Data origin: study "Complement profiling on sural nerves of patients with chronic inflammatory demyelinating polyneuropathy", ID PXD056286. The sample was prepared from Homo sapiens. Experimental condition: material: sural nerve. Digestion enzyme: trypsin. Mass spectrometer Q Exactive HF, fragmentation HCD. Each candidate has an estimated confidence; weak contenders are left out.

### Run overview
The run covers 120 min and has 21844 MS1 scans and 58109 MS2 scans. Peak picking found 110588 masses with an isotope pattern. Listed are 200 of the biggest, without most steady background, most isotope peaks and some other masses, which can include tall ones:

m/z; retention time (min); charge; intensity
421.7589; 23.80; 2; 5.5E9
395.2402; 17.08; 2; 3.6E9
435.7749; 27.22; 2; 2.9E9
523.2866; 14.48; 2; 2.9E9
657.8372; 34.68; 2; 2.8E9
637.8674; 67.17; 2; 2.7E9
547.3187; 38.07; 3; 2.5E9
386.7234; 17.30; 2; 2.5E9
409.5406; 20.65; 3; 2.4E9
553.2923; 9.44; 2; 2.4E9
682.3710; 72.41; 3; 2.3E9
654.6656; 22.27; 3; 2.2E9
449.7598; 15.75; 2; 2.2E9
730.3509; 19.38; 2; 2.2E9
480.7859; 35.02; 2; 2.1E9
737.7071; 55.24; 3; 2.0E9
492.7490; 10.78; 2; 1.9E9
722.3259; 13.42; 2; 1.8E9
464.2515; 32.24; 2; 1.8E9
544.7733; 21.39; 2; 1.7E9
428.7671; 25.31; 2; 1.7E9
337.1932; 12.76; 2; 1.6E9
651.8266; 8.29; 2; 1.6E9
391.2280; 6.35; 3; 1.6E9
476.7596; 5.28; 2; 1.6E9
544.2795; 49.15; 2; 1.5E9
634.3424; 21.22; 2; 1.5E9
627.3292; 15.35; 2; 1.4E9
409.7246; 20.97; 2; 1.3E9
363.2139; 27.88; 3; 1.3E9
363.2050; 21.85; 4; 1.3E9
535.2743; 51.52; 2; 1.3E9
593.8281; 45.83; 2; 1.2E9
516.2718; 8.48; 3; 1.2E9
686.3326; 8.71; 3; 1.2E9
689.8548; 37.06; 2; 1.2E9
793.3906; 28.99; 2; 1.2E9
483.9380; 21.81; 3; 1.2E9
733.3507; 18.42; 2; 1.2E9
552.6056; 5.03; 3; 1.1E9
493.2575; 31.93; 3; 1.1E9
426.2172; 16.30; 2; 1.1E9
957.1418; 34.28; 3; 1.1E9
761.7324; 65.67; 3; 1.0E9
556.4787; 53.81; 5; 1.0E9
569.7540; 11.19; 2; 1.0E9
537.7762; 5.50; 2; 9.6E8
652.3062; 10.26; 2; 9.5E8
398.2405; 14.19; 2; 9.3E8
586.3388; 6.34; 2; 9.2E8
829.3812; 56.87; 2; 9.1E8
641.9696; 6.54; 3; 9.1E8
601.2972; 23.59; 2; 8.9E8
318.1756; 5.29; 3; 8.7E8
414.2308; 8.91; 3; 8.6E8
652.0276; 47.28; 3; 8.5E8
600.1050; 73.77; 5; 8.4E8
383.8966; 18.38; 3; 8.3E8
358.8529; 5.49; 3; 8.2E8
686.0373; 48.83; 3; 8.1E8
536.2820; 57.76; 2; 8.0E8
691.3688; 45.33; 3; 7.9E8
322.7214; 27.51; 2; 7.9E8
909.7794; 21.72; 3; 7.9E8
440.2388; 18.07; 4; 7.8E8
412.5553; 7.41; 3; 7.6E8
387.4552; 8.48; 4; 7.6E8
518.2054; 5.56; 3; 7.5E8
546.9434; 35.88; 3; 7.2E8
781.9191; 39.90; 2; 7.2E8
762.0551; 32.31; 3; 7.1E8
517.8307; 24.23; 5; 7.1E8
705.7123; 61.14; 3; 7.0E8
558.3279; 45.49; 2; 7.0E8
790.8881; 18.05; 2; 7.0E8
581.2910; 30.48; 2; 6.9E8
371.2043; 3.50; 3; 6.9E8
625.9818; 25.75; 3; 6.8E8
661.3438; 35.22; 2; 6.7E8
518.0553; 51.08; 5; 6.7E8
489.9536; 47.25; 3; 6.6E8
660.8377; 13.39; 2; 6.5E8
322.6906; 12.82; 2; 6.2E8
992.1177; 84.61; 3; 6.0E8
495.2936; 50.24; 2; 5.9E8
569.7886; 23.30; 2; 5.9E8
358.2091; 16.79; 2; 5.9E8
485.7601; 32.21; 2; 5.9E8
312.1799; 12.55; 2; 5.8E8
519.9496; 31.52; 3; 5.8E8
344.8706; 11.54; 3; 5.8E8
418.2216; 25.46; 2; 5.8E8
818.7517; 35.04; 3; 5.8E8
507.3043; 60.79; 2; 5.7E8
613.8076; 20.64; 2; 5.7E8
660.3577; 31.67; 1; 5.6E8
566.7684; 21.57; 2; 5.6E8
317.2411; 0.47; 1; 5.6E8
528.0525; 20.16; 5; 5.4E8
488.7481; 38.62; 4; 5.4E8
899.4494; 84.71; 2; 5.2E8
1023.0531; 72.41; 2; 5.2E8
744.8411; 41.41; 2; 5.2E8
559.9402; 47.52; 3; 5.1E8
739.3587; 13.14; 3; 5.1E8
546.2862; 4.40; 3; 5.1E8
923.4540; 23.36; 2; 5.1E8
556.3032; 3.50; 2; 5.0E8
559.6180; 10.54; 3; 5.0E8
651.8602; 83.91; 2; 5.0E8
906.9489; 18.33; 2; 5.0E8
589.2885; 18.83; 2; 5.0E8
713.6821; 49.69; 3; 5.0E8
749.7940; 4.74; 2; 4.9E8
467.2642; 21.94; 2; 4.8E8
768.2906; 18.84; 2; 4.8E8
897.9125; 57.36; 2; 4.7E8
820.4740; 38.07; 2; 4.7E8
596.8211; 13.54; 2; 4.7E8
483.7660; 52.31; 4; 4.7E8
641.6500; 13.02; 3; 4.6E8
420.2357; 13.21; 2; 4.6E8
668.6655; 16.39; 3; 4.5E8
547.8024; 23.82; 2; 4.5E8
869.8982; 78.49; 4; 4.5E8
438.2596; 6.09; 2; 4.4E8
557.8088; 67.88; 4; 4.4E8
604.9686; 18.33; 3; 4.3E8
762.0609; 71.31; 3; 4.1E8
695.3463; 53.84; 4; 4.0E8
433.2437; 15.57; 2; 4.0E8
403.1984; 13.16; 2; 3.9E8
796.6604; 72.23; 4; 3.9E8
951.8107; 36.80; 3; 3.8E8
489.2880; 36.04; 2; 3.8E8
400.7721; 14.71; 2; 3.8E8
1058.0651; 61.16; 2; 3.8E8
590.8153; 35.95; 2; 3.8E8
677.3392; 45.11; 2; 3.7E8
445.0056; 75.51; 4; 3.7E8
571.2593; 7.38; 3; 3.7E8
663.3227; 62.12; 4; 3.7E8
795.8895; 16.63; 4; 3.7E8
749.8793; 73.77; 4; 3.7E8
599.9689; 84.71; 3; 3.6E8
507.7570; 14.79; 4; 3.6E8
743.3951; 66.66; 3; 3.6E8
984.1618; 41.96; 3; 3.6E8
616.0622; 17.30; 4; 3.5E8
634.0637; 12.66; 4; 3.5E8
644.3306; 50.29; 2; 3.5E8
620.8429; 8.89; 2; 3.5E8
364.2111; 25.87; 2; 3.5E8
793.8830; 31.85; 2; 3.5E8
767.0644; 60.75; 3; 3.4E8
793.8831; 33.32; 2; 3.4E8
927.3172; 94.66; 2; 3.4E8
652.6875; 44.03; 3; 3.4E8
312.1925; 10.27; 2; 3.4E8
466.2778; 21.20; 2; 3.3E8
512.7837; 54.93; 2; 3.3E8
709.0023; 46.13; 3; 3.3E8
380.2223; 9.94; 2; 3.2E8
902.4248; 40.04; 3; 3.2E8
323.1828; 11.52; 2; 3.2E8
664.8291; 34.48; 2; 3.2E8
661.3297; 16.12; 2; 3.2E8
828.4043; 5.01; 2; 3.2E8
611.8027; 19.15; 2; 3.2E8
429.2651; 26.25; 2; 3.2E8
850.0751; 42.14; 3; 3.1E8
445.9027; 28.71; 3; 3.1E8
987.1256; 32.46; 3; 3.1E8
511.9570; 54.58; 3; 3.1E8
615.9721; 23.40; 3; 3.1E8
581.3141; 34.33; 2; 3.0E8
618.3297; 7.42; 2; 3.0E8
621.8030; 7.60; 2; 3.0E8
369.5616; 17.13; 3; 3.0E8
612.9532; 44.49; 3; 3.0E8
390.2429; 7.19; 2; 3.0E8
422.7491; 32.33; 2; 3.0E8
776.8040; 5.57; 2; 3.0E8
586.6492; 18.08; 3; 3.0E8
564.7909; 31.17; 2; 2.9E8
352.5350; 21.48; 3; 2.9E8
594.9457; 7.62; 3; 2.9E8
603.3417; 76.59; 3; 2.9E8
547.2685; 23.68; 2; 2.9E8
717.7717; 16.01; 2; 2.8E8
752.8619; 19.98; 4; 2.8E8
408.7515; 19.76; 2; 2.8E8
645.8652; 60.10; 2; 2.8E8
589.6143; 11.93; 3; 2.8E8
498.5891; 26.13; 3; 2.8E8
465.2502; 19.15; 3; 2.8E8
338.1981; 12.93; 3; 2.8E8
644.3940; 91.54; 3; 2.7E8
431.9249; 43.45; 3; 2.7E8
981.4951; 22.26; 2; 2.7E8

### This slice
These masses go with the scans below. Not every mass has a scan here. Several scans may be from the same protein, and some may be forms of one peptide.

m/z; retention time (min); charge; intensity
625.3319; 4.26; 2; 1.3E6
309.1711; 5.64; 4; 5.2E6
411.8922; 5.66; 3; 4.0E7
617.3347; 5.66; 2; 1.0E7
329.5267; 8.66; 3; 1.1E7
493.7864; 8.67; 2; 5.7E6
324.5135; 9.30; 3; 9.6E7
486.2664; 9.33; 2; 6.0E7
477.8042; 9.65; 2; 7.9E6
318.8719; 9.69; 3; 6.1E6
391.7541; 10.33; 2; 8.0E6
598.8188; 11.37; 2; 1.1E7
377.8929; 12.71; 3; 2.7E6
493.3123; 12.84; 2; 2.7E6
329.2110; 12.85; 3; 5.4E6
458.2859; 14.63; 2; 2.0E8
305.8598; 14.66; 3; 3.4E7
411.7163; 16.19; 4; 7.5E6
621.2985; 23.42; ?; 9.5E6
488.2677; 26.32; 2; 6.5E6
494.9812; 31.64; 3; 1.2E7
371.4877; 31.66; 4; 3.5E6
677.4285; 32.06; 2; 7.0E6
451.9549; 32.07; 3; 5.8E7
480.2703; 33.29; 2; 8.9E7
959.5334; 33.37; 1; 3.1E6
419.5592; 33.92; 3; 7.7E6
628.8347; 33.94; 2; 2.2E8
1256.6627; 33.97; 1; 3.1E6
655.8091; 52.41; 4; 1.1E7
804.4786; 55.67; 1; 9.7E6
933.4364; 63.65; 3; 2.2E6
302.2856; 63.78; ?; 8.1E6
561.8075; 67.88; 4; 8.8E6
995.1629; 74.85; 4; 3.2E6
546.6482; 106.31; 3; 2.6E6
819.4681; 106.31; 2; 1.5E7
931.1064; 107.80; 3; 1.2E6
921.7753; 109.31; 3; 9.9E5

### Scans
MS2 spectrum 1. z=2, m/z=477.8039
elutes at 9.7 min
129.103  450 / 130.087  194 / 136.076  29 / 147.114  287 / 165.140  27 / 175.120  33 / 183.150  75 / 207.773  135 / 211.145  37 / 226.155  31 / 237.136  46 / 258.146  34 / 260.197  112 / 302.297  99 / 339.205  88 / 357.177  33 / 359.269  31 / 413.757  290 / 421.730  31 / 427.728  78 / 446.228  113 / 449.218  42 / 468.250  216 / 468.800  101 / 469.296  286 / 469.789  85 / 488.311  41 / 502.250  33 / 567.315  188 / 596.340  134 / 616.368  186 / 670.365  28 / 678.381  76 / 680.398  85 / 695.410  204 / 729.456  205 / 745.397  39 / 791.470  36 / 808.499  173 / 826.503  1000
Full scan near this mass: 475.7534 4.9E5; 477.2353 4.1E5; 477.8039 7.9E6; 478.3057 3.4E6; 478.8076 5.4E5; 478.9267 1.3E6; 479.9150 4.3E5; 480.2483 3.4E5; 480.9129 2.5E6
Candidates:
  KPIQEVLK, 0.99
From: All-trans-retinol dehydrogenase [NAD(+)] ADH1B (ADH1B, P00325) (or a close relative)
Ion assignments:
129.103 → y1-H2O+
130.087 → y1-NH3+
147.114 → y1+
183.150 → PI-CO internal
211.145 → PI internal
226.155 → b2+
260.197 → y2+
339.205 → b6-H2O++
357.177 → QEV internal
359.269 → y3+
413.757 → y7++
468.250 → PIQE internal
468.800 → precursor-H2O++
469.296 → precursor-NH3++
488.311 → y4+
567.315 → PIQEV internal
596.340 → b5+
616.368 → y5+
678.381 → b6-NH3+
680.398 → PIQEVL internal
695.410 → b6+
729.456 → y6+
791.470 → b7-NH3+
808.499 → b7+
826.503 → y7+

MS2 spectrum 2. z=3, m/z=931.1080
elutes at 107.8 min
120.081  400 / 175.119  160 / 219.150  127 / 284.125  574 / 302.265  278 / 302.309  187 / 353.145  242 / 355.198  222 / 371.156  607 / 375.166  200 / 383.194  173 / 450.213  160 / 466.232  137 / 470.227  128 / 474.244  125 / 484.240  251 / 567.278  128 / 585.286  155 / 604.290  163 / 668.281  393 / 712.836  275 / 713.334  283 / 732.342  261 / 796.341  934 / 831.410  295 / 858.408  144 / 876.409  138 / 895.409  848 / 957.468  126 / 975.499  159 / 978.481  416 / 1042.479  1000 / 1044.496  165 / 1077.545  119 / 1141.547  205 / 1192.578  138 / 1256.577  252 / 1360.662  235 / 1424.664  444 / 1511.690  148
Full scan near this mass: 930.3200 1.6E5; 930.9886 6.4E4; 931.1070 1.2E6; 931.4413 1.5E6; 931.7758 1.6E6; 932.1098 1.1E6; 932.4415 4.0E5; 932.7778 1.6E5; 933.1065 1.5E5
Candidates:
  ESATITC(+57.02)LVTGFSPADVFVQW(+31.99)M(+15.99)QR, 0.90
From: Immunoglobulin heavy constant mu (IGHM, P01871) (or a close relative)
Ion assignments:
120.081 → Imm-F
175.119 → y1+
284.125 → PAD internal
371.156 → b4-H2O+
383.194 → PADV internal
450.213 → y3+
484.240 → b5-H2O+
585.286 → b6-H2O+
668.281 → y4+
712.836 → y11++
713.334 → y11++ isotope
732.342 → y5-CH4SO+
796.341 → y5+
831.410 → y6-CH4SO+
876.409 → b8+
895.409 → y6+
957.468 → b9-H2O+
978.481 → y7-CH4SO+
1042.479 → y7+
1077.545 → y8-CH4SO+
1141.547 → y8+
1192.578 → y9-CH4SO+
1256.577 → y9+
1360.662 → y11-CH4SO+
1424.664 → y11+
1511.690 → y12+

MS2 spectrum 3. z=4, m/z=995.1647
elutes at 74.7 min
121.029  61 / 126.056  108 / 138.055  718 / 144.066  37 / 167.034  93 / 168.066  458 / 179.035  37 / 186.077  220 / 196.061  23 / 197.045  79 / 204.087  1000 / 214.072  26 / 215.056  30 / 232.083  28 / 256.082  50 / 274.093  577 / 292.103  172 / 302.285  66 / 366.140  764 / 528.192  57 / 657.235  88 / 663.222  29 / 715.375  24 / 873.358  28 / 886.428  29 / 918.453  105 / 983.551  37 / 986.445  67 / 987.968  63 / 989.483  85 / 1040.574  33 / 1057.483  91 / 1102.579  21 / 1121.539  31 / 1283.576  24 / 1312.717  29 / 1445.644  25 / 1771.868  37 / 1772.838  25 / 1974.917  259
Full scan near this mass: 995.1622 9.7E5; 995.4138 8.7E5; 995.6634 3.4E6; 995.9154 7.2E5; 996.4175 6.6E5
Candidates:
  VC(+57.02)QDC(+57.02)PLLAPLN(+2204.77)DTR as its M+1 isotope, 0.90
From: Alpha-2-HS-glycoprotein (AHSG, P02765)
Ion assignments:
138.055 → ox HexNAc fragment
144.066 → ox HexNAc fragment
168.066 → ox HexNAc-2H2O
186.077 → ox HexNAc-H2O
204.087 → ox HexNAc
274.093 → ox NeuAc-H2O
292.103 → ox NeuAc
366.140 → ox HexHexNAc
528.192 → ox Hex2HexNAc
657.235 → ox HexHexNAcNeuAc
663.222 → b5+
715.375 → y6+
873.358 → b7+
886.428 → Y0++
986.445 → b8+
987.968 → Y1++
1057.483 → b9+
1974.917 → Y1+

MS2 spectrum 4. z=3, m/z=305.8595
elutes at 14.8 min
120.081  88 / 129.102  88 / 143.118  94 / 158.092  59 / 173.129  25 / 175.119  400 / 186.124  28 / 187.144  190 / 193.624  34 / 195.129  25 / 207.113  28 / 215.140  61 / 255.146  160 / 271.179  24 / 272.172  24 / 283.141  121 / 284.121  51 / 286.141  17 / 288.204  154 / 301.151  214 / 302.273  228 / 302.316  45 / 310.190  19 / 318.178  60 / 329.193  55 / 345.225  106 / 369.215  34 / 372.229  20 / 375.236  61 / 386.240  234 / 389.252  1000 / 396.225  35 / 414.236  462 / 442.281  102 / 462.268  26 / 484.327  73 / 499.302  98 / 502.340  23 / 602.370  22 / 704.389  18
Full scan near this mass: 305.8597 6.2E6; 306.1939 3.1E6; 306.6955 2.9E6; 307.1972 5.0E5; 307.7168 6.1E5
Candidates:
  KGDIITIR, 0.99
From: Myelin P2 protein (PMP2, P02689)
Ion assignments:
158.092 → y1-NH3+
175.119 → y1+
186.124 → b2+
187.144 → IT-CO internal
195.129 → y3++
215.140 → IT internal
271.179 → y2-NH3+
283.141 → b3-H2O+
284.121 → b3-NH3+
286.141 → GDI internal
288.204 → y2+
301.151 → b3+
372.229 → y3-NH3+
386.240 → a4+
389.252 → y3+
396.225 → b4-H2O+
414.236 → b4+
484.327 → y4-H2O+
502.340 → y4+

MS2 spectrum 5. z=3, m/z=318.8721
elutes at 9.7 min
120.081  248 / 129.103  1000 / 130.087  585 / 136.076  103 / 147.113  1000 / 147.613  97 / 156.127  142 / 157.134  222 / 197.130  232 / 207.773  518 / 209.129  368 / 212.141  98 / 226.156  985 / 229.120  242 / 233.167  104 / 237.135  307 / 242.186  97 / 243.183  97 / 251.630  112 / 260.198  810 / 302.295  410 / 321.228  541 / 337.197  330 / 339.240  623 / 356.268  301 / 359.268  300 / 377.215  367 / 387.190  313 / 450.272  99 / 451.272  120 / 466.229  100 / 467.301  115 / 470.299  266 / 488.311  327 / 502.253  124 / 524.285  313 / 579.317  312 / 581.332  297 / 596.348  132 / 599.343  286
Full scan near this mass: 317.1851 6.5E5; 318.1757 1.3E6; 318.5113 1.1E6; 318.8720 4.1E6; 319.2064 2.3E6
The same neutral mass as scan 1, in a different charge state and at about the same time. Shared peaks include that scan's b2+, b5+, y1+, y2+, y3+ and y4+.
Candidates:
  KPIQEVLK, 0.99
From: All-trans-retinol dehydrogenase [NAD(+)] ADH1B (ADH1B, P00325) (or a close relative)
Ion assignments:
129.103 → y1-H2O+
130.087 → y1-NH3+
147.113 → y1+
209.129 → b2-NH3+
226.156 → b2+
229.120 → EV internal
242.186 → y2-H2O+
260.198 → y2+
321.228 → b3-H2O+
339.240 → b3+
359.268 → y3+
450.272 → b4-NH3+
467.301 → b4+
470.299 → y4-H2O+
488.311 → y4+
579.317 → b5-NH3+
596.348 → b5+
599.343 → y5-NH3+

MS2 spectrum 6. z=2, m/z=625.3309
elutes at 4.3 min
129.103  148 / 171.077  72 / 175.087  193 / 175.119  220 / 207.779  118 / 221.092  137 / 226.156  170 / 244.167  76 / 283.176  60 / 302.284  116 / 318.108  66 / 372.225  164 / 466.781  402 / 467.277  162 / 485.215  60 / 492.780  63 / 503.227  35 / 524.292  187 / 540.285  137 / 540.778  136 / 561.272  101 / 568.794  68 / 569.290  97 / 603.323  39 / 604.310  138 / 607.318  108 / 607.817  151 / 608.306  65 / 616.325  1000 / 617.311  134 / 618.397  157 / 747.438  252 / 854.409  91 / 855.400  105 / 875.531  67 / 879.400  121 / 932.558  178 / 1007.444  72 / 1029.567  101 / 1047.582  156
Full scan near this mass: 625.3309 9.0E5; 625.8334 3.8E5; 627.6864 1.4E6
Candidates:
  W(+15.99)DGKETTIKR, 0.90
From: Myelin P2 protein (PMP2, P02689)
Ion assignments:
175.087 → a1+
175.119 → y1+
318.108 → b2+
466.781 → y8++
485.215 → b4-H2O+
503.227 → b4+
524.292 → y9++
616.325 → precursor-H2O++
618.397 → y5+
747.438 → y6+
875.531 → y7+
932.558 → y8+
1029.567 → y9-H2O+
1047.582 → y9+

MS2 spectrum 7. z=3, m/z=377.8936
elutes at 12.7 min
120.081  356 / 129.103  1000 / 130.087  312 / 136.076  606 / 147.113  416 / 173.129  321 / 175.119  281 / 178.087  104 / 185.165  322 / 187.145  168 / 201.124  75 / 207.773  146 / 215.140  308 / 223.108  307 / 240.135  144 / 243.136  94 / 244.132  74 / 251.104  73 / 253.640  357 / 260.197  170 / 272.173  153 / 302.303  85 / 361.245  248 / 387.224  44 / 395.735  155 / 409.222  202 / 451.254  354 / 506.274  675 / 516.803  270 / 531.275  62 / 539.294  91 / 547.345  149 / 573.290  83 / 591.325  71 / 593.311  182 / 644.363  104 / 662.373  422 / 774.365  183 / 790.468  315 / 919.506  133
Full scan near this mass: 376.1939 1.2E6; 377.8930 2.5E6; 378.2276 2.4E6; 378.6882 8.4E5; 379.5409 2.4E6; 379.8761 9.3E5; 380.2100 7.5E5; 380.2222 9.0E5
Candidates:
  VLEKDSVTLK, 0.99
From: Low affinity immunoglobulin gamma Fc region receptor III-B (FCGR3B, O75015) (or a close relative)
Ion assignments:
129.103 → y1-H2O+
130.087 → y1-NH3+
147.113 → y1+
185.165 → a2+
260.197 → y2+
361.245 → y3+
387.224 → y7-NH3++
395.735 → y7++
451.254 → y8-H2O++
516.803 → y9++
547.345 → y5+
644.363 → y6-H2O+
662.373 → y6+
790.468 → y7+
919.506 → y8+

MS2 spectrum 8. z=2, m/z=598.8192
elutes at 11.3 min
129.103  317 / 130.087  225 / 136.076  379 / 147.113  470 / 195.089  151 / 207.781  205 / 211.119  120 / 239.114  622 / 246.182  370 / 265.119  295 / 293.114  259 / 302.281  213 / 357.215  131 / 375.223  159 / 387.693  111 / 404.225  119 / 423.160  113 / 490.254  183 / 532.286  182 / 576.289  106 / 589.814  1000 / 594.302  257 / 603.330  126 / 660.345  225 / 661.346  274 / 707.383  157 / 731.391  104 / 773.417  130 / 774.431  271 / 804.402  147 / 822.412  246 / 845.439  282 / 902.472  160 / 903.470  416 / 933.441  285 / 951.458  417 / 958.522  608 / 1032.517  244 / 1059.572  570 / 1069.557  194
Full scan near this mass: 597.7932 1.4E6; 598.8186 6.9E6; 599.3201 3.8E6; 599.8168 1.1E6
Candidates:
  HTLNQIDEVK, 0.99
From: Alpha-2-HS-glycoprotein (AHSG, P02765)
Ion assignments:
129.103 → y1-H2O+
130.087 → y1-NH3+
147.113 → y1+
211.119 → a2+
239.114 → b2+
246.182 → y2+
357.215 → y3-H2O+
375.223 → y3+
490.254 → y4+
576.289 → b5-H2O+
589.814 → precursor-H2O++
594.302 → b5+
603.330 → y5+
707.383 → b6+
731.391 → y6+
804.402 → b7-H2O+
822.412 → b7+
845.439 → y7+
933.441 → b8-H2O+
951.458 → b8+
958.522 → y8+
1032.517 → b9-H2O+
1059.572 → y9+
Probable co-eluting peptide: YEELQQTAGR, charge 2, m/z 597.79; its peaks: b2+ 293.114, y4+ 404.225, y5+ 532.286, y6+ 660.345, y8+ 902.472

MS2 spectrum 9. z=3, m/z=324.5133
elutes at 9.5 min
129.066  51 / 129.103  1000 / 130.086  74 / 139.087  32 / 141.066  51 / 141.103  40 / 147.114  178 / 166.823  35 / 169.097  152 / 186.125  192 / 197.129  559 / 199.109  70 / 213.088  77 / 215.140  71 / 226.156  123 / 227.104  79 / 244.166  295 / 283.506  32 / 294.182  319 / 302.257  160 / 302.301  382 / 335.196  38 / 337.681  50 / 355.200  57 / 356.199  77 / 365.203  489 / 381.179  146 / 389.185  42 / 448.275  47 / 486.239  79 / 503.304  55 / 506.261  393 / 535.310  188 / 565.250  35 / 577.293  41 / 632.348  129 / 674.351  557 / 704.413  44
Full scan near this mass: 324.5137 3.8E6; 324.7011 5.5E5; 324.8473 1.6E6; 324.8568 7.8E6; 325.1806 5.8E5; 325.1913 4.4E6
Candidates:
  ELPEKMPK, 0.90
From: Decorin (DCN, P07585)
Ion assignments:
129.103 → y1-H2O+
130.086 → y1-NH3+
147.114 → y1+
215.140 → a2+
226.156 → y2-H2O+
244.166 → y2+
355.200 → PEK internal
356.199 → y6-H2O++
365.203 → y6++
389.185 → EKM internal
486.239 → PEKM internal
503.304 → y4+
632.348 → y5+

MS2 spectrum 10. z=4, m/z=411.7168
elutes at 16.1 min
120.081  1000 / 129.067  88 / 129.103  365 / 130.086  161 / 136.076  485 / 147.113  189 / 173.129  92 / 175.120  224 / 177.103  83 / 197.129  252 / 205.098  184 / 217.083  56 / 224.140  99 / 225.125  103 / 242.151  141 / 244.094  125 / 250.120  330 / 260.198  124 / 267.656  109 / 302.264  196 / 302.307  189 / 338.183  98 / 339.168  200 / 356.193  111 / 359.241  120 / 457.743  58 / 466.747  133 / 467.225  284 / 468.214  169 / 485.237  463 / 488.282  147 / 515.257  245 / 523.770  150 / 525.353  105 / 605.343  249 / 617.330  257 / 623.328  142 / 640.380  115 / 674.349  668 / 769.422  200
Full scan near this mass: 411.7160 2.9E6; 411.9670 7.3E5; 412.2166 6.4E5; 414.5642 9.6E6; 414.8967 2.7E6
Candidates:
  QLNEINYEDHKLK, 0.99
From: Complement factor B (CFB, P00751)
Ion assignments:
129.103 → y1-H2O+
130.086 → y1-NH3+
136.076 → Imm-Y
147.113 → y1+
224.140 → b2-H2O+
225.125 → b2-NH3+
242.151 → b2+
244.094 → NE internal
260.198 → y2+
338.183 → b3-H2O+
339.168 → b3-NH3+
356.193 → b3+
457.743 → y7-H2O++
466.747 → y7++
467.225 → b4-H2O+
468.214 → b4-NH3+
485.237 → b4+
515.257 → y8-NH3++
523.770 → y8++
525.353 → y4+
640.380 → y5+
769.422 → y6+

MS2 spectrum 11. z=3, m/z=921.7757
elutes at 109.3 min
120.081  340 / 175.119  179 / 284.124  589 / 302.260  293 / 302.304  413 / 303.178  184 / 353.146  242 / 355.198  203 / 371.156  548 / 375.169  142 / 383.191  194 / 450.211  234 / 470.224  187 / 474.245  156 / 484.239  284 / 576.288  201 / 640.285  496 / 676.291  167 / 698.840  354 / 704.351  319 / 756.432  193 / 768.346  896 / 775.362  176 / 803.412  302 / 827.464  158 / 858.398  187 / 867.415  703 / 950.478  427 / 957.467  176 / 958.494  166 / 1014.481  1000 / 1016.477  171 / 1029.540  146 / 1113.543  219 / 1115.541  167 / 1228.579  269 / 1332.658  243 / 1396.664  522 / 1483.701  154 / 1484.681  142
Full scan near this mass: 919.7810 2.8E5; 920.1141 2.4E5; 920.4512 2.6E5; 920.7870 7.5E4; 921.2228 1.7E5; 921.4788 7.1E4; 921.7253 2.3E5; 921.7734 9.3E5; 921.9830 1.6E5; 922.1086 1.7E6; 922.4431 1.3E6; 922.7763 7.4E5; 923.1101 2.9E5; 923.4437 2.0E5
Candidates:
  ESATITC(+57.02)LVTGFSPADVFVQW(+3.99)M(+15.99)QR, 0.40
  other, 0.60
From: Immunoglobulin heavy constant mu (IGHM, P01871) (or a close relative), if the peptide is right
Ion assignments:
120.081 → Imm-F
175.119 → y1+
284.124 → PAD internal
303.178 → y2+
371.156 → b4-H2O+
375.169 → ITC(+57.02) internal
383.191 → PADV internal
450.211 → y3+
484.239 → b5-H2O+
576.288 → y4-CH4SO+
640.285 → y4+
698.840 → y11++
704.351 → y5-CH4SO+
768.346 → y5+
803.412 → y6-CH4SO+
858.398 → b8-H2O+
867.415 → y6+
957.467 → b9-H2O+
1014.481 → y7+
1113.543 → y8+
1115.541 → b11-H2O+
1228.579 → y9+
1396.664 → y11+
1483.701 → y12+

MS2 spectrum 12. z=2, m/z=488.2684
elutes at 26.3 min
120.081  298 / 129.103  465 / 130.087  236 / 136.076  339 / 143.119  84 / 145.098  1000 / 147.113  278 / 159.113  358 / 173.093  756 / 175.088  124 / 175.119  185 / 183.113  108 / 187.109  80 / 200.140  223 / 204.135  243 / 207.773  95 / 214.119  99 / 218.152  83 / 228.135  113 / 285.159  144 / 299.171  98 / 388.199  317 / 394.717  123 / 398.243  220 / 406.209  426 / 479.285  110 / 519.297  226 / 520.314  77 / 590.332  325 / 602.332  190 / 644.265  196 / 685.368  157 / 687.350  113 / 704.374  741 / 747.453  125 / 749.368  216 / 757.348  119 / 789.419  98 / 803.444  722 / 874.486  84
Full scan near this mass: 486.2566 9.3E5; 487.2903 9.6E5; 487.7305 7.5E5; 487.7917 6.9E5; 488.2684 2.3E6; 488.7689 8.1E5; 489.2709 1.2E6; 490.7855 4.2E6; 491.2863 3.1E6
Candidates:
  TAVNALW(+15.99)GK, 0.90
From: Hemoglobin subunit delta (HBD, P02042) (or a close relative)
Ion assignments:
129.103 → y1-H2O+
130.087 → y1-NH3+
145.098 → a2+
147.113 → y1+
173.093 → b2+
187.109 → y2-NH3+
204.135 → y2+
214.119 → VN internal
285.159 → AVN internal
299.171 → NAL internal
388.199 → y3-H2O+
398.243 → VNAL internal
406.209 → y3+
519.297 → y4+
590.332 → y5+
687.350 → y6-NH3+
704.374 → y6+
803.444 → y7+
874.486 → y8+

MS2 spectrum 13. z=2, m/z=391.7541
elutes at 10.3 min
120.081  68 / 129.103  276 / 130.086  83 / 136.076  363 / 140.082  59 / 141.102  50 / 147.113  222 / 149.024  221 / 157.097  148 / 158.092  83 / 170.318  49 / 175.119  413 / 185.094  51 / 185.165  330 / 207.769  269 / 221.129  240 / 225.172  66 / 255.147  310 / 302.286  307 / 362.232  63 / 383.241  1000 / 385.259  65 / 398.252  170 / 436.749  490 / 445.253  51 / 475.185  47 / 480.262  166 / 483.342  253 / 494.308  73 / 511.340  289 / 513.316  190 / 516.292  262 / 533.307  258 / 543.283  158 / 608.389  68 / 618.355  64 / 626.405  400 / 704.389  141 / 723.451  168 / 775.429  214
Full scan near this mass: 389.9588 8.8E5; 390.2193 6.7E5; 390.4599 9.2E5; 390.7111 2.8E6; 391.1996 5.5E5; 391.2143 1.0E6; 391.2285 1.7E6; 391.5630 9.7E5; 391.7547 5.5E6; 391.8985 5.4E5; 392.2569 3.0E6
Candidates:
  RLAGPLR, 0.60
  other, 0.40
From: Protein FAM3A (FAM3A, P98173), if the peptide is right
Ion assignments:
158.092 → y1-NH3+
175.119 → y1+
383.241 → precursor-NH3++
385.259 → y3+
398.252 → b4+
513.316 → y5+
608.389 → b6+
626.405 → y6+

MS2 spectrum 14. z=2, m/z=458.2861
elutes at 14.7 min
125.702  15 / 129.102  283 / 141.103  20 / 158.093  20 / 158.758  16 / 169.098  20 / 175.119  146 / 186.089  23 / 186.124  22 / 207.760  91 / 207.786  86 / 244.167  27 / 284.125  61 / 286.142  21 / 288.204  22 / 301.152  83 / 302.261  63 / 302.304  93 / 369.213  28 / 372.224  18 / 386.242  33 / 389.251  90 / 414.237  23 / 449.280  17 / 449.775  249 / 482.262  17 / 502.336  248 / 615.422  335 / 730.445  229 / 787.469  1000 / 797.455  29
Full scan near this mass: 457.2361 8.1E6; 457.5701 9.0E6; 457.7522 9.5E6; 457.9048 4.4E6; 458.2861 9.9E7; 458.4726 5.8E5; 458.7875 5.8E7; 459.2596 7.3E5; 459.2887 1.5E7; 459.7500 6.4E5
Same neutral mass as scan 4, in a different charge state and at about the same time. The peaks in common include scan 4's b2+, b3+, b4+, y1+, y2+, y3+ and y4+.
Candidates:
  KGDIITIR, 0.99
From: Myelin P2 protein (PMP2, P02689)
Ion assignments:
158.093 → y1-NH3+
169.098 → b2-NH3+
175.119 → y1+
186.124 → b2+
284.125 → b3-NH3+
286.142 → GDI internal
288.204 → y2+
301.152 → b3+
372.224 → y3-NH3+
386.242 → a4+
389.251 → y3+
414.237 → b4+
449.280 → precursor-H2O++
449.775 → precursor-NH3++
502.336 → y4+
615.422 → y5+
730.445 → y6+
787.469 → y7+

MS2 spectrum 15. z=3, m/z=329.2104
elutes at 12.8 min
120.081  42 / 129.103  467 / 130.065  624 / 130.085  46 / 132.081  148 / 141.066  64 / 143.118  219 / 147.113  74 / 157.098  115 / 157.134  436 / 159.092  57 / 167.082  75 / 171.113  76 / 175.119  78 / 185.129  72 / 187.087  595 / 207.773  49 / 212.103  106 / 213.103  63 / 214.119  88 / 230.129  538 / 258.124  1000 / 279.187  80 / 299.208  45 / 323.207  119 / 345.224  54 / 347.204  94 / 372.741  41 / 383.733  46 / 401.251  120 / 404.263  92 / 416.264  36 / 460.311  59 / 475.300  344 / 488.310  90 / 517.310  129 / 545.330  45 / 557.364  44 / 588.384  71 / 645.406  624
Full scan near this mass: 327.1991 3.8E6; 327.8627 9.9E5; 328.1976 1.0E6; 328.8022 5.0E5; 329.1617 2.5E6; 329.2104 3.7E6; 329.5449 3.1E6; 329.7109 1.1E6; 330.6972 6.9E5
Candidates:
  ALGVGLATRK, 0.99
From: Myelin P2 protein (PMP2, P02689)
Ion assignments:
129.103 → y1-H2O+
130.085 → y1-NH3+
147.113 → y1+
157.134 → a2+
185.129 → b2+
214.119 → GVG internal
323.207 → y6++
372.741 → y7++
401.251 → y8++
404.263 → y3+
475.300 → y4+
588.384 → y5+
645.406 → y6+

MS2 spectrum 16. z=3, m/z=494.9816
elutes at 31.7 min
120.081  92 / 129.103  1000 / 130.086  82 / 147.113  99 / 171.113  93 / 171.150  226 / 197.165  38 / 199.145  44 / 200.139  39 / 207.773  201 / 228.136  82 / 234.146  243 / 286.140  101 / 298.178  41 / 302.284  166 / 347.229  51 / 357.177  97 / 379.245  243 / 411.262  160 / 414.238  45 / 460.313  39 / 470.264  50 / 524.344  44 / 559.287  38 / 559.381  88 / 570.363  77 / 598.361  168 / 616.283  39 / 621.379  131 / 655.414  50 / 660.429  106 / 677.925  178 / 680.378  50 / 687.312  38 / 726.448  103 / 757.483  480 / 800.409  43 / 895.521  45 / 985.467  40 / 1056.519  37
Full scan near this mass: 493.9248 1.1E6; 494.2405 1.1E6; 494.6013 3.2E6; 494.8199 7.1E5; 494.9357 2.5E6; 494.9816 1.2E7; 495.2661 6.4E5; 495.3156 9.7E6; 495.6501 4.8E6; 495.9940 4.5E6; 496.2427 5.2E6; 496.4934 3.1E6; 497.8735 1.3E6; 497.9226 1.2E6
Candidates:
  KLGN(+0.98)LAKPTVIISK, 0.98
From: Myelin P2 protein (PMP2, P02689)
Ion assignments:
129.103 → y1-H2O+
130.086 → y1-NH3+
147.113 → y1+
171.113 → LG internal
200.139 → AK internal
234.146 → y2+
286.140 → LGN(+0.98) internal
298.178 → PTV internal
347.229 → y3+
357.177 → GN(+0.98)LA internal
379.245 → y7++
411.262 → PTVI internal
414.238 → b4+
460.313 → y4+
524.344 → PTVII internal
559.381 → y5+
570.363 → a6+
598.361 → b6+
621.379 → y12++
660.429 → y6+
677.925 → y13++
726.448 → b7+
757.483 → y7+

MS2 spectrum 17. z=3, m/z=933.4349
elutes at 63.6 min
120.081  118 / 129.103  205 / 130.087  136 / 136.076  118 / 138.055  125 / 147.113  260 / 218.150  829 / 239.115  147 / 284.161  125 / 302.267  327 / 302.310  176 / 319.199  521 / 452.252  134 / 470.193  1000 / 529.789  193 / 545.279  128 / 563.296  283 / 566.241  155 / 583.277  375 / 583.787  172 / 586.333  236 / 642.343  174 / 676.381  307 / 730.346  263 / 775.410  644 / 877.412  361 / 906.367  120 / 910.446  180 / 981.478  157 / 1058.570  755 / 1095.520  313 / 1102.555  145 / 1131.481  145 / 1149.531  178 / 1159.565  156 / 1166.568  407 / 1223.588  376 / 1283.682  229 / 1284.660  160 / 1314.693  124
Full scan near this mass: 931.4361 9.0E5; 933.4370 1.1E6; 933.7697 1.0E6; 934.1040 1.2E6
Candidates:
  HTGPGILSM(+15.99)ANAGPNTNGSQFFIC(+47.98)TAK, 0.90
From: Peptidyl-prolyl cis-trans isomerase A (PPIA, P62937)
Ion assignments:
120.081 → Imm-F
129.103 → y1-H2O+
130.087 → y1-NH3+
147.113 → y1+
218.150 → y2+
239.115 → b2+
319.199 → y3+
470.193 → y4+
563.296 → b6+
583.277 → y5+
583.787 → b12++
676.381 → b7+
730.346 → y6+
877.412 → y7+
910.446 → b9+
981.478 → b10+
1095.520 → b11+
1149.531 → y10+
1166.568 → b12+
1223.588 → b13+

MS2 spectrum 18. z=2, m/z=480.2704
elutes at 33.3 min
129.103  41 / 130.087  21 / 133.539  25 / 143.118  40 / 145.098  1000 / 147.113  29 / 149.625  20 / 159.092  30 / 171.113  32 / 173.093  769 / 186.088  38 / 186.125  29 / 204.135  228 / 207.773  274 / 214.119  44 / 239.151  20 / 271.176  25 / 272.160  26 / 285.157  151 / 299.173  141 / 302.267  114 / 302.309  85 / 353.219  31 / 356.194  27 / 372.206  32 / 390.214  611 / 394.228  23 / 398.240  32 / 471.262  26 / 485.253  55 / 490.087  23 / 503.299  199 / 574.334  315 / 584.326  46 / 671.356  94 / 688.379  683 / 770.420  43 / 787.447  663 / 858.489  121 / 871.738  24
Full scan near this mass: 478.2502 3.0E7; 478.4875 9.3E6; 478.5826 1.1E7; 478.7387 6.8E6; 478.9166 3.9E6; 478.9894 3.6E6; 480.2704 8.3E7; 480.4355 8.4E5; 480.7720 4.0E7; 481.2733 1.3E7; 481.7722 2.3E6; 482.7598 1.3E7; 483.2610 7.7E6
Compared with scan 12, the neutral mass is about 16.00 Da lighter. Recurring here: scan 12's b2+, y1+ and y2+. Moved by the same mass: that scan's y3+ to 390.214, y4+ to 503.299, y5+ to 574.334, y6+ to 688.379, y7+ to 787.447.
Candidates:
  TAVNALWGK, 0.99
From: Hemoglobin subunit delta (HBD, P02042) (or a close relative)
Ion assignments:
129.103 → y1-H2O+
130.087 → y1-NH3+
143.118 → AV-CO internal
145.098 → a2+
147.113 → y1+
159.092 → Imm-W
171.113 → AV internal
173.093 → b2+
186.088 → NA internal
186.125 → y2-H2O+
204.135 → y2+
214.119 → VN internal
272.160 → b3+
285.157 → AVN internal
299.173 → NAL internal
356.194 → AVNA internal
372.206 → y3-H2O+
390.214 → y3+
394.228 → y7++
398.240 → VNAL internal
471.262 → precursor-H2O++
485.253 → NALW internal
503.299 → y4+
574.334 → y5+
671.356 → y6-NH3+
688.379 → y6+
770.420 → y7-NH3+
787.447 → y7+
858.489 → y8+

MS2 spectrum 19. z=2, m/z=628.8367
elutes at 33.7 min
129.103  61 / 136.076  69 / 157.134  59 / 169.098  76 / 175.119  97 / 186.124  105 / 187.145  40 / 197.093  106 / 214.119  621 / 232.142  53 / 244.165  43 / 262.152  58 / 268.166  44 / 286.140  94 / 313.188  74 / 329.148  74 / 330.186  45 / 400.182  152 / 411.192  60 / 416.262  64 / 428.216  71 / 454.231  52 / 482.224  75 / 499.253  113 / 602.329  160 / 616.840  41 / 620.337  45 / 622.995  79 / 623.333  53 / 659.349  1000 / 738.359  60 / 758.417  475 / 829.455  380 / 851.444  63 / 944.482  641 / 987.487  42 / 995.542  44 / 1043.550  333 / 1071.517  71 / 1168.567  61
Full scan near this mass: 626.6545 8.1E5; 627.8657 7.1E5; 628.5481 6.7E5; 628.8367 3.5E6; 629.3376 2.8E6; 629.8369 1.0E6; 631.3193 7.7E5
Candidates:
  VNVDAVGGEALGR, 0.99
From: Hemoglobin subunit delta (HBD, P02042) (or a close relative)
Ion assignments:
175.119 → y1+
186.124 → a2+
197.093 → b2-NH3+
214.119 → b2+
232.142 → y2+
286.140 → VDA internal
313.188 → b3+
329.148 → NVD internal
400.182 → NVDA internal
411.192 → b4-NH3+
416.262 → y4+
428.216 → b4+
482.224 → b5-NH3+
499.253 → b5+
602.329 → y6+
659.349 → y7+
758.417 → y8+
829.455 → y9+
944.482 → y10+
1043.550 → y11+

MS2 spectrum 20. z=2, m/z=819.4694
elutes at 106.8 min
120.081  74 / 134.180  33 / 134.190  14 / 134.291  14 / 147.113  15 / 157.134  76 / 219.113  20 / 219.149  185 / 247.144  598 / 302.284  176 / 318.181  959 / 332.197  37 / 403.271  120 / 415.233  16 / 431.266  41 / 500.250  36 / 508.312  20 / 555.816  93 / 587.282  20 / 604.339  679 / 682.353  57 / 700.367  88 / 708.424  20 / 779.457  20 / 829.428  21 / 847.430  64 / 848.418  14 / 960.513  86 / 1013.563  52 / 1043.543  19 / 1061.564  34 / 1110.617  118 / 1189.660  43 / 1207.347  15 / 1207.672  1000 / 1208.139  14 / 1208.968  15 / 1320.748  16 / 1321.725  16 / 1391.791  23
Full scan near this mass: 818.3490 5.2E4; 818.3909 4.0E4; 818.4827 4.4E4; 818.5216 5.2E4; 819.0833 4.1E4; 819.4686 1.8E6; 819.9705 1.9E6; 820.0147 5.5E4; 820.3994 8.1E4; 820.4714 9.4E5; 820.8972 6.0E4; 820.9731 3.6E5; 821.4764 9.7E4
Candidates:
  VFAIPPSFASIFLTK, 0.99
From: Immunoglobulin heavy constant mu (IGHM, P01871) (or a close relative)
Ion assignments:
120.081 → Imm-F
147.113 → y1+
219.113 → FA internal
219.149 → a2+
247.144 → b2+
318.181 → b3+
332.197 → FAI internal
403.271 → a4+
431.266 → b4+
500.250 → PPSFA internal
508.312 → y4+
555.816 → y10++
587.282 → PPSFAS internal
604.339 → y11++
708.424 → y6+
779.457 → y7+
1013.563 → y9+
1110.617 → y10+
1189.660 → y11-H2O+
1207.672 → y11+
1320.748 → y12+
1391.791 → y13+

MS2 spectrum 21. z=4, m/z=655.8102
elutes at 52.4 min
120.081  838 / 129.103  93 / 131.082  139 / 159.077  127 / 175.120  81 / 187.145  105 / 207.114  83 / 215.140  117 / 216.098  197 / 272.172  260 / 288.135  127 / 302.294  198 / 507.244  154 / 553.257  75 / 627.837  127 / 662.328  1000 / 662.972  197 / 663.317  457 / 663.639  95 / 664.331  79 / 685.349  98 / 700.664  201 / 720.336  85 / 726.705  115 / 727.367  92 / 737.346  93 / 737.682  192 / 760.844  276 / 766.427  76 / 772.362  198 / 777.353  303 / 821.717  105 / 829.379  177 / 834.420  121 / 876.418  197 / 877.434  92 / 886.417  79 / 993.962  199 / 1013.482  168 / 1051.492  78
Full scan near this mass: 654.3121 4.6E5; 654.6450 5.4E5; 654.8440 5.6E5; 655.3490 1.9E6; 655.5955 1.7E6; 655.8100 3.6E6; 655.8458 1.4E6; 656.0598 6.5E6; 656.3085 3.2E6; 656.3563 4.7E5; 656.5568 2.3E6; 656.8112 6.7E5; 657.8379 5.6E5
Candidates:
  GTFSQLSELHC(+47.98)DKLHVDPENFR, 0.90
From: Hemoglobin subunit delta (HBD, P02042) (or a close relative)
Ion assignments:
120.081 → Imm-F
131.082 → a2+
159.077 → b2+
175.120 → y1+
216.098 → SQ internal
288.135 → b3-H2O+
507.244 → y8++
553.257 → y13+++
627.837 → y10++
662.328 → y5+
662.972 → y16+++
685.349 → y11++
700.664 → y17+++
760.844 → y12++
772.362 → y19+++
777.353 → y6+
829.379 → y13++
876.418 → y7+
993.962 → y16++
1013.482 → y8+

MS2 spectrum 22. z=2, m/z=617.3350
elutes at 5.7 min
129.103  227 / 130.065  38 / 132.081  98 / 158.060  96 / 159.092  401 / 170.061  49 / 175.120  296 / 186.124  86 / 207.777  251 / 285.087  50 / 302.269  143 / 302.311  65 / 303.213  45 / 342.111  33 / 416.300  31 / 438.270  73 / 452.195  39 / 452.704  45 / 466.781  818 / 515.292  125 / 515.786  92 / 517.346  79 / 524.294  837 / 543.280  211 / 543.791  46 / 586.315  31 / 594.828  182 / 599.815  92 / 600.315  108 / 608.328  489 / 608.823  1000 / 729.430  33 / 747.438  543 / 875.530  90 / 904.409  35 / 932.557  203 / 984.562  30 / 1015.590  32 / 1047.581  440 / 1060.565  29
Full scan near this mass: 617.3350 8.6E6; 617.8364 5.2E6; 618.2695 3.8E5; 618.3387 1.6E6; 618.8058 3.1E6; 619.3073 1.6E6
Compared with scan 6, the neutral mass is about 15.99 Da lighter. Recurring here: that scan's y1+, y6+, y7+, y8+, y8++, y9+ and y9++.
Candidates:
  WDGKETTIKR, 0.99
From: Myelin P2 protein (PMP2, P02689)
Ion assignments:
159.092 → Imm-W
175.120 → y1+
186.124 → GK internal
303.213 → y2+
416.300 → y3+
438.270 → y7++
466.781 → y8++
515.292 → y9-H2O++
515.786 → y9-NH3++
517.346 → y4+
524.294 → y9++
608.328 → precursor-H2O++
608.823 → precursor-NH3++
729.430 → y6-H2O+
747.438 → y6+
875.530 → y7+
932.557 → y8+
1047.581 → y9+

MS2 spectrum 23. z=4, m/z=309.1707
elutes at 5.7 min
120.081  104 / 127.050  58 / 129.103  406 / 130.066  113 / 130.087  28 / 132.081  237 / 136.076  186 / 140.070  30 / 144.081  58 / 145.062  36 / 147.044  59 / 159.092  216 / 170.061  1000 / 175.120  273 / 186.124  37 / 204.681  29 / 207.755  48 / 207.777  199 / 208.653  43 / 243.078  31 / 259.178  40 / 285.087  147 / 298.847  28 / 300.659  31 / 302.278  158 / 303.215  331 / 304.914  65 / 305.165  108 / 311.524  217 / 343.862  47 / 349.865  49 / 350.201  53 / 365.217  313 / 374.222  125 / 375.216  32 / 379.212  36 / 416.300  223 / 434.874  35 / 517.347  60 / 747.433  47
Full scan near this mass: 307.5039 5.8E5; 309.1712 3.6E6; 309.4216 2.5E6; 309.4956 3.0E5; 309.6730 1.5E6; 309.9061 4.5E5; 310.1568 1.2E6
The same neutral mass as scan 22, in a different charge state and at about the same time. The peaks in common include that scan's y1+, y2+, y3+, y4+ and y6+.
Candidates:
  WDGKETTIKR, 0.99
From: Myelin P2 protein (PMP2, P02689)
Ion assignments:
159.092 → Imm-W
175.120 → y1+
208.653 → y3++
259.178 → y4++
303.215 → y2+
304.914 → precursor-NH3++++
311.524 → y8+++
349.865 → y9+++
350.201 → y9+++ isotope
365.217 → y6-H2O++
374.222 → y6++
416.300 → y3+
517.347 → y4+
747.433 → y6+

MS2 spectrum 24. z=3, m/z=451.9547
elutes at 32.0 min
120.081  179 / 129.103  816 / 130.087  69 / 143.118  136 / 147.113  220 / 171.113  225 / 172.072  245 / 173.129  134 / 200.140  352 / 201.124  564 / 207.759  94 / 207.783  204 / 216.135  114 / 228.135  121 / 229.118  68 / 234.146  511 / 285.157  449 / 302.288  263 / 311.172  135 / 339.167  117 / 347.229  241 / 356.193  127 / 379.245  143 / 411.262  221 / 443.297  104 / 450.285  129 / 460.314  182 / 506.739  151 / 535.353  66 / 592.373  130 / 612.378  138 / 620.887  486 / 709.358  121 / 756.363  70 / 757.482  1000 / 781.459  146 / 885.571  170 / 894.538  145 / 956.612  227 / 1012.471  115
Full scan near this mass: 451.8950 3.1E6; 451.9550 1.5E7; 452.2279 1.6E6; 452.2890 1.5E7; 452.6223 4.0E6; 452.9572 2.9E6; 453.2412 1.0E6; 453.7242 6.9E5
Against scan 16, this peptide measures about 129.08 Da lighter. The peaks in common include scan 16's y1+, y2+, y3+, y4+, y7+ and y7++. Moved by the same mass: scan 16's b4+ to 285.157 (b3+ here).
Candidates:
  LGNLAKPTVIISK, 0.99
From: Myelin P2 protein (PMP2, P02689)
Ion assignments:
129.103 → y1-H2O+
130.087 → y1-NH3+
143.118 → a2+
147.113 → y1+
171.113 → b2+
172.072 → GN internal
173.129 → TV-CO internal
200.140 → AK internal
201.124 → TV internal
216.135 → y2-H2O+
228.135 → NL internal
234.146 → y2+
285.157 → b3+
347.229 → y3+
356.193 → GNLA internal
379.245 → y7++
411.262 → PTVI internal
443.297 → y8++
460.314 → y4+
535.353 → y10++
592.373 → y11++
612.378 → y12-NH3++
620.887 → y12++
757.482 → y7+
885.571 → y8+
894.538 → b9+
956.612 → y9+

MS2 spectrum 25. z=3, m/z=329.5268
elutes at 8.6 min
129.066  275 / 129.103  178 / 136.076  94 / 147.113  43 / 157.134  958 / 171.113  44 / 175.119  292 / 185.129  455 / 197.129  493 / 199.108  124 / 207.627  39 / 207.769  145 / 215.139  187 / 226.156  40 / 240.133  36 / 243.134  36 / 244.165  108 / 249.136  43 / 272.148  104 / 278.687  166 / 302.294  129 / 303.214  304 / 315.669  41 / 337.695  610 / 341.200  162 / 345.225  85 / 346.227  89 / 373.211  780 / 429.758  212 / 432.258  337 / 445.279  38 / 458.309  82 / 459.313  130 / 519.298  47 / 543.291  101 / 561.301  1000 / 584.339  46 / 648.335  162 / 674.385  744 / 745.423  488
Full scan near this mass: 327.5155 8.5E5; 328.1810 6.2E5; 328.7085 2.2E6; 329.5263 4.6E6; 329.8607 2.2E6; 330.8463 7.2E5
Candidates:
  GALALEEKR, 0.99
From: Myosin-9 (MYH9, P35579)
Ion assignments:
129.066 → b2+
157.134 → AL-CO internal
175.119 → y1+
185.129 → AL internal
207.627 → y3-H2O++
215.139 → LE-CO internal
243.134 → LE internal
272.148 → y4-H2O++
303.214 → y2+
337.695 → y5++
373.211 → y6++
429.758 → y7++
432.258 → y3+
543.291 → y4-H2O+
561.301 → y4+
674.385 → y5+
745.423 → y6+

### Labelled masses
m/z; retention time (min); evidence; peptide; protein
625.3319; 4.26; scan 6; W(+15.99)DGKETTIKR; PMP2
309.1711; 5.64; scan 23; WDGKETTIKR; PMP2
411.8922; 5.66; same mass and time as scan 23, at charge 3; WDGKETTIKR; PMP2
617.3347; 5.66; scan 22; WDGKETTIKR; PMP2
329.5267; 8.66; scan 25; GALALEEKR; MYH9
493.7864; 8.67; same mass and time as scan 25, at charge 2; GALALEEKR; MYH9
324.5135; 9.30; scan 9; ELPEKMPK; DCN
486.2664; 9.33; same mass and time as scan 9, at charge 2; ELPEKMPK; DCN
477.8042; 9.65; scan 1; KPIQEVLK; ADH1B (or a close relative)
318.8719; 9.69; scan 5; KPIQEVLK; ADH1B (or a close relative)
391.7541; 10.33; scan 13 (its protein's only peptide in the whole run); RLAGPLR (uncertain); FAM3A, if the peptide is right (rests on one peptide)
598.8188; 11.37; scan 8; HTLNQIDEVK; AHSG
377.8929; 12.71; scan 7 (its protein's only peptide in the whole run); VLEKDSVTLK; FCGR3B (or a close relative) (rests on one peptide)
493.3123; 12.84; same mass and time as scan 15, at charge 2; ALGVGLATRK; PMP2
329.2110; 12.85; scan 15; ALGVGLATRK; PMP2
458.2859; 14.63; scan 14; KGDIITIR; PMP2
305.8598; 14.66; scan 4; KGDIITIR; PMP2
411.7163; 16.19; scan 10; QLNEINYEDHKLK; CFB
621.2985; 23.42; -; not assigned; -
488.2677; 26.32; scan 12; TAVNALW(+15.99)GK; HBD (or a close relative)
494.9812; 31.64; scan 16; KLGN(+0.98)LAKPTVIISK; PMP2
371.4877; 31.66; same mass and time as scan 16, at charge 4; KLGN(+0.98)LAKPTVIISK; PMP2
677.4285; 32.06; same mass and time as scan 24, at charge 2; LGNLAKPTVIISK; PMP2
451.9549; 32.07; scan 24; LGNLAKPTVIISK; PMP2
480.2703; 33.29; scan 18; TAVNALWGK; HBD (or a close relative)
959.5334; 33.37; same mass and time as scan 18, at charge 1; TAVNALWGK; HBD (or a close relative)
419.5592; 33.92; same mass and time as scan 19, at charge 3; VNVDAVGGEALGR; HBD (or a close relative)
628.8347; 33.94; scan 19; VNVDAVGGEALGR; HBD (or a close relative)
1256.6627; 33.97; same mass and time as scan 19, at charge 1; VNVDAVGGEALGR; HBD (or a close relative)
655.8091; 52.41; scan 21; GTFSQLSELHC(+47.98)DKLHVDPENFR; HBD (or a close relative)
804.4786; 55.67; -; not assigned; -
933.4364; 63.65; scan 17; HTGPGILSM(+15.99)ANAGPNTNGSQFFIC(+47.98)TAK; PPIA
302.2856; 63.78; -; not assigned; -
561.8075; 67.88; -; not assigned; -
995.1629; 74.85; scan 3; VC(+57.02)QDC(+57.02)PLLAPLN(+2204.77)DTR as its M+1 isotope; AHSG
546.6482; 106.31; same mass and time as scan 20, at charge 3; VFAIPPSFASIFLTK; IGHM (or a close relative)
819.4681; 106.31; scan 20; VFAIPPSFASIFLTK; IGHM (or a close relative)
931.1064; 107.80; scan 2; ESATITC(+57.02)LVTGFSPADVFVQW(+31.99)M(+15.99)QR; IGHM (or a close relative)
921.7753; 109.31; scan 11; ESATITC(+57.02)LVTGFSPADVFVQW(+3.99)M(+15.99)QR (only a guess); IGHM (or a close relative), if the peptide is right

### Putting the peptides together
- Scans 2 and 20: 2 peptides of Immunoglobulin heavy constant mu (IGHM, P01871). These scans cover residues 224-238 and 345-368 of its 474 residues. Each could also come from a close relative. Scan 11 may belong here too.
- Scans 3 and 8: 2 peptides of Alpha-2-HS-glycoprotein (AHSG, P02765). These scans cover residues 58-67 and 145-159 of its 367 residues.
- Scans 4, 6, 14, 15, 16, 22, 23 and 24: 5 peptides of Myelin P2 protein (PMP2, P02689). These scans cover residues 23-53 and 98-107 of its 132 residues.
- Scans 12, 18, 19 and 21: 3 peptides of Hemoglobin subunit delta (HBD, P02042). These scans cover residues 10-31 and 84-105 of its 147 residues.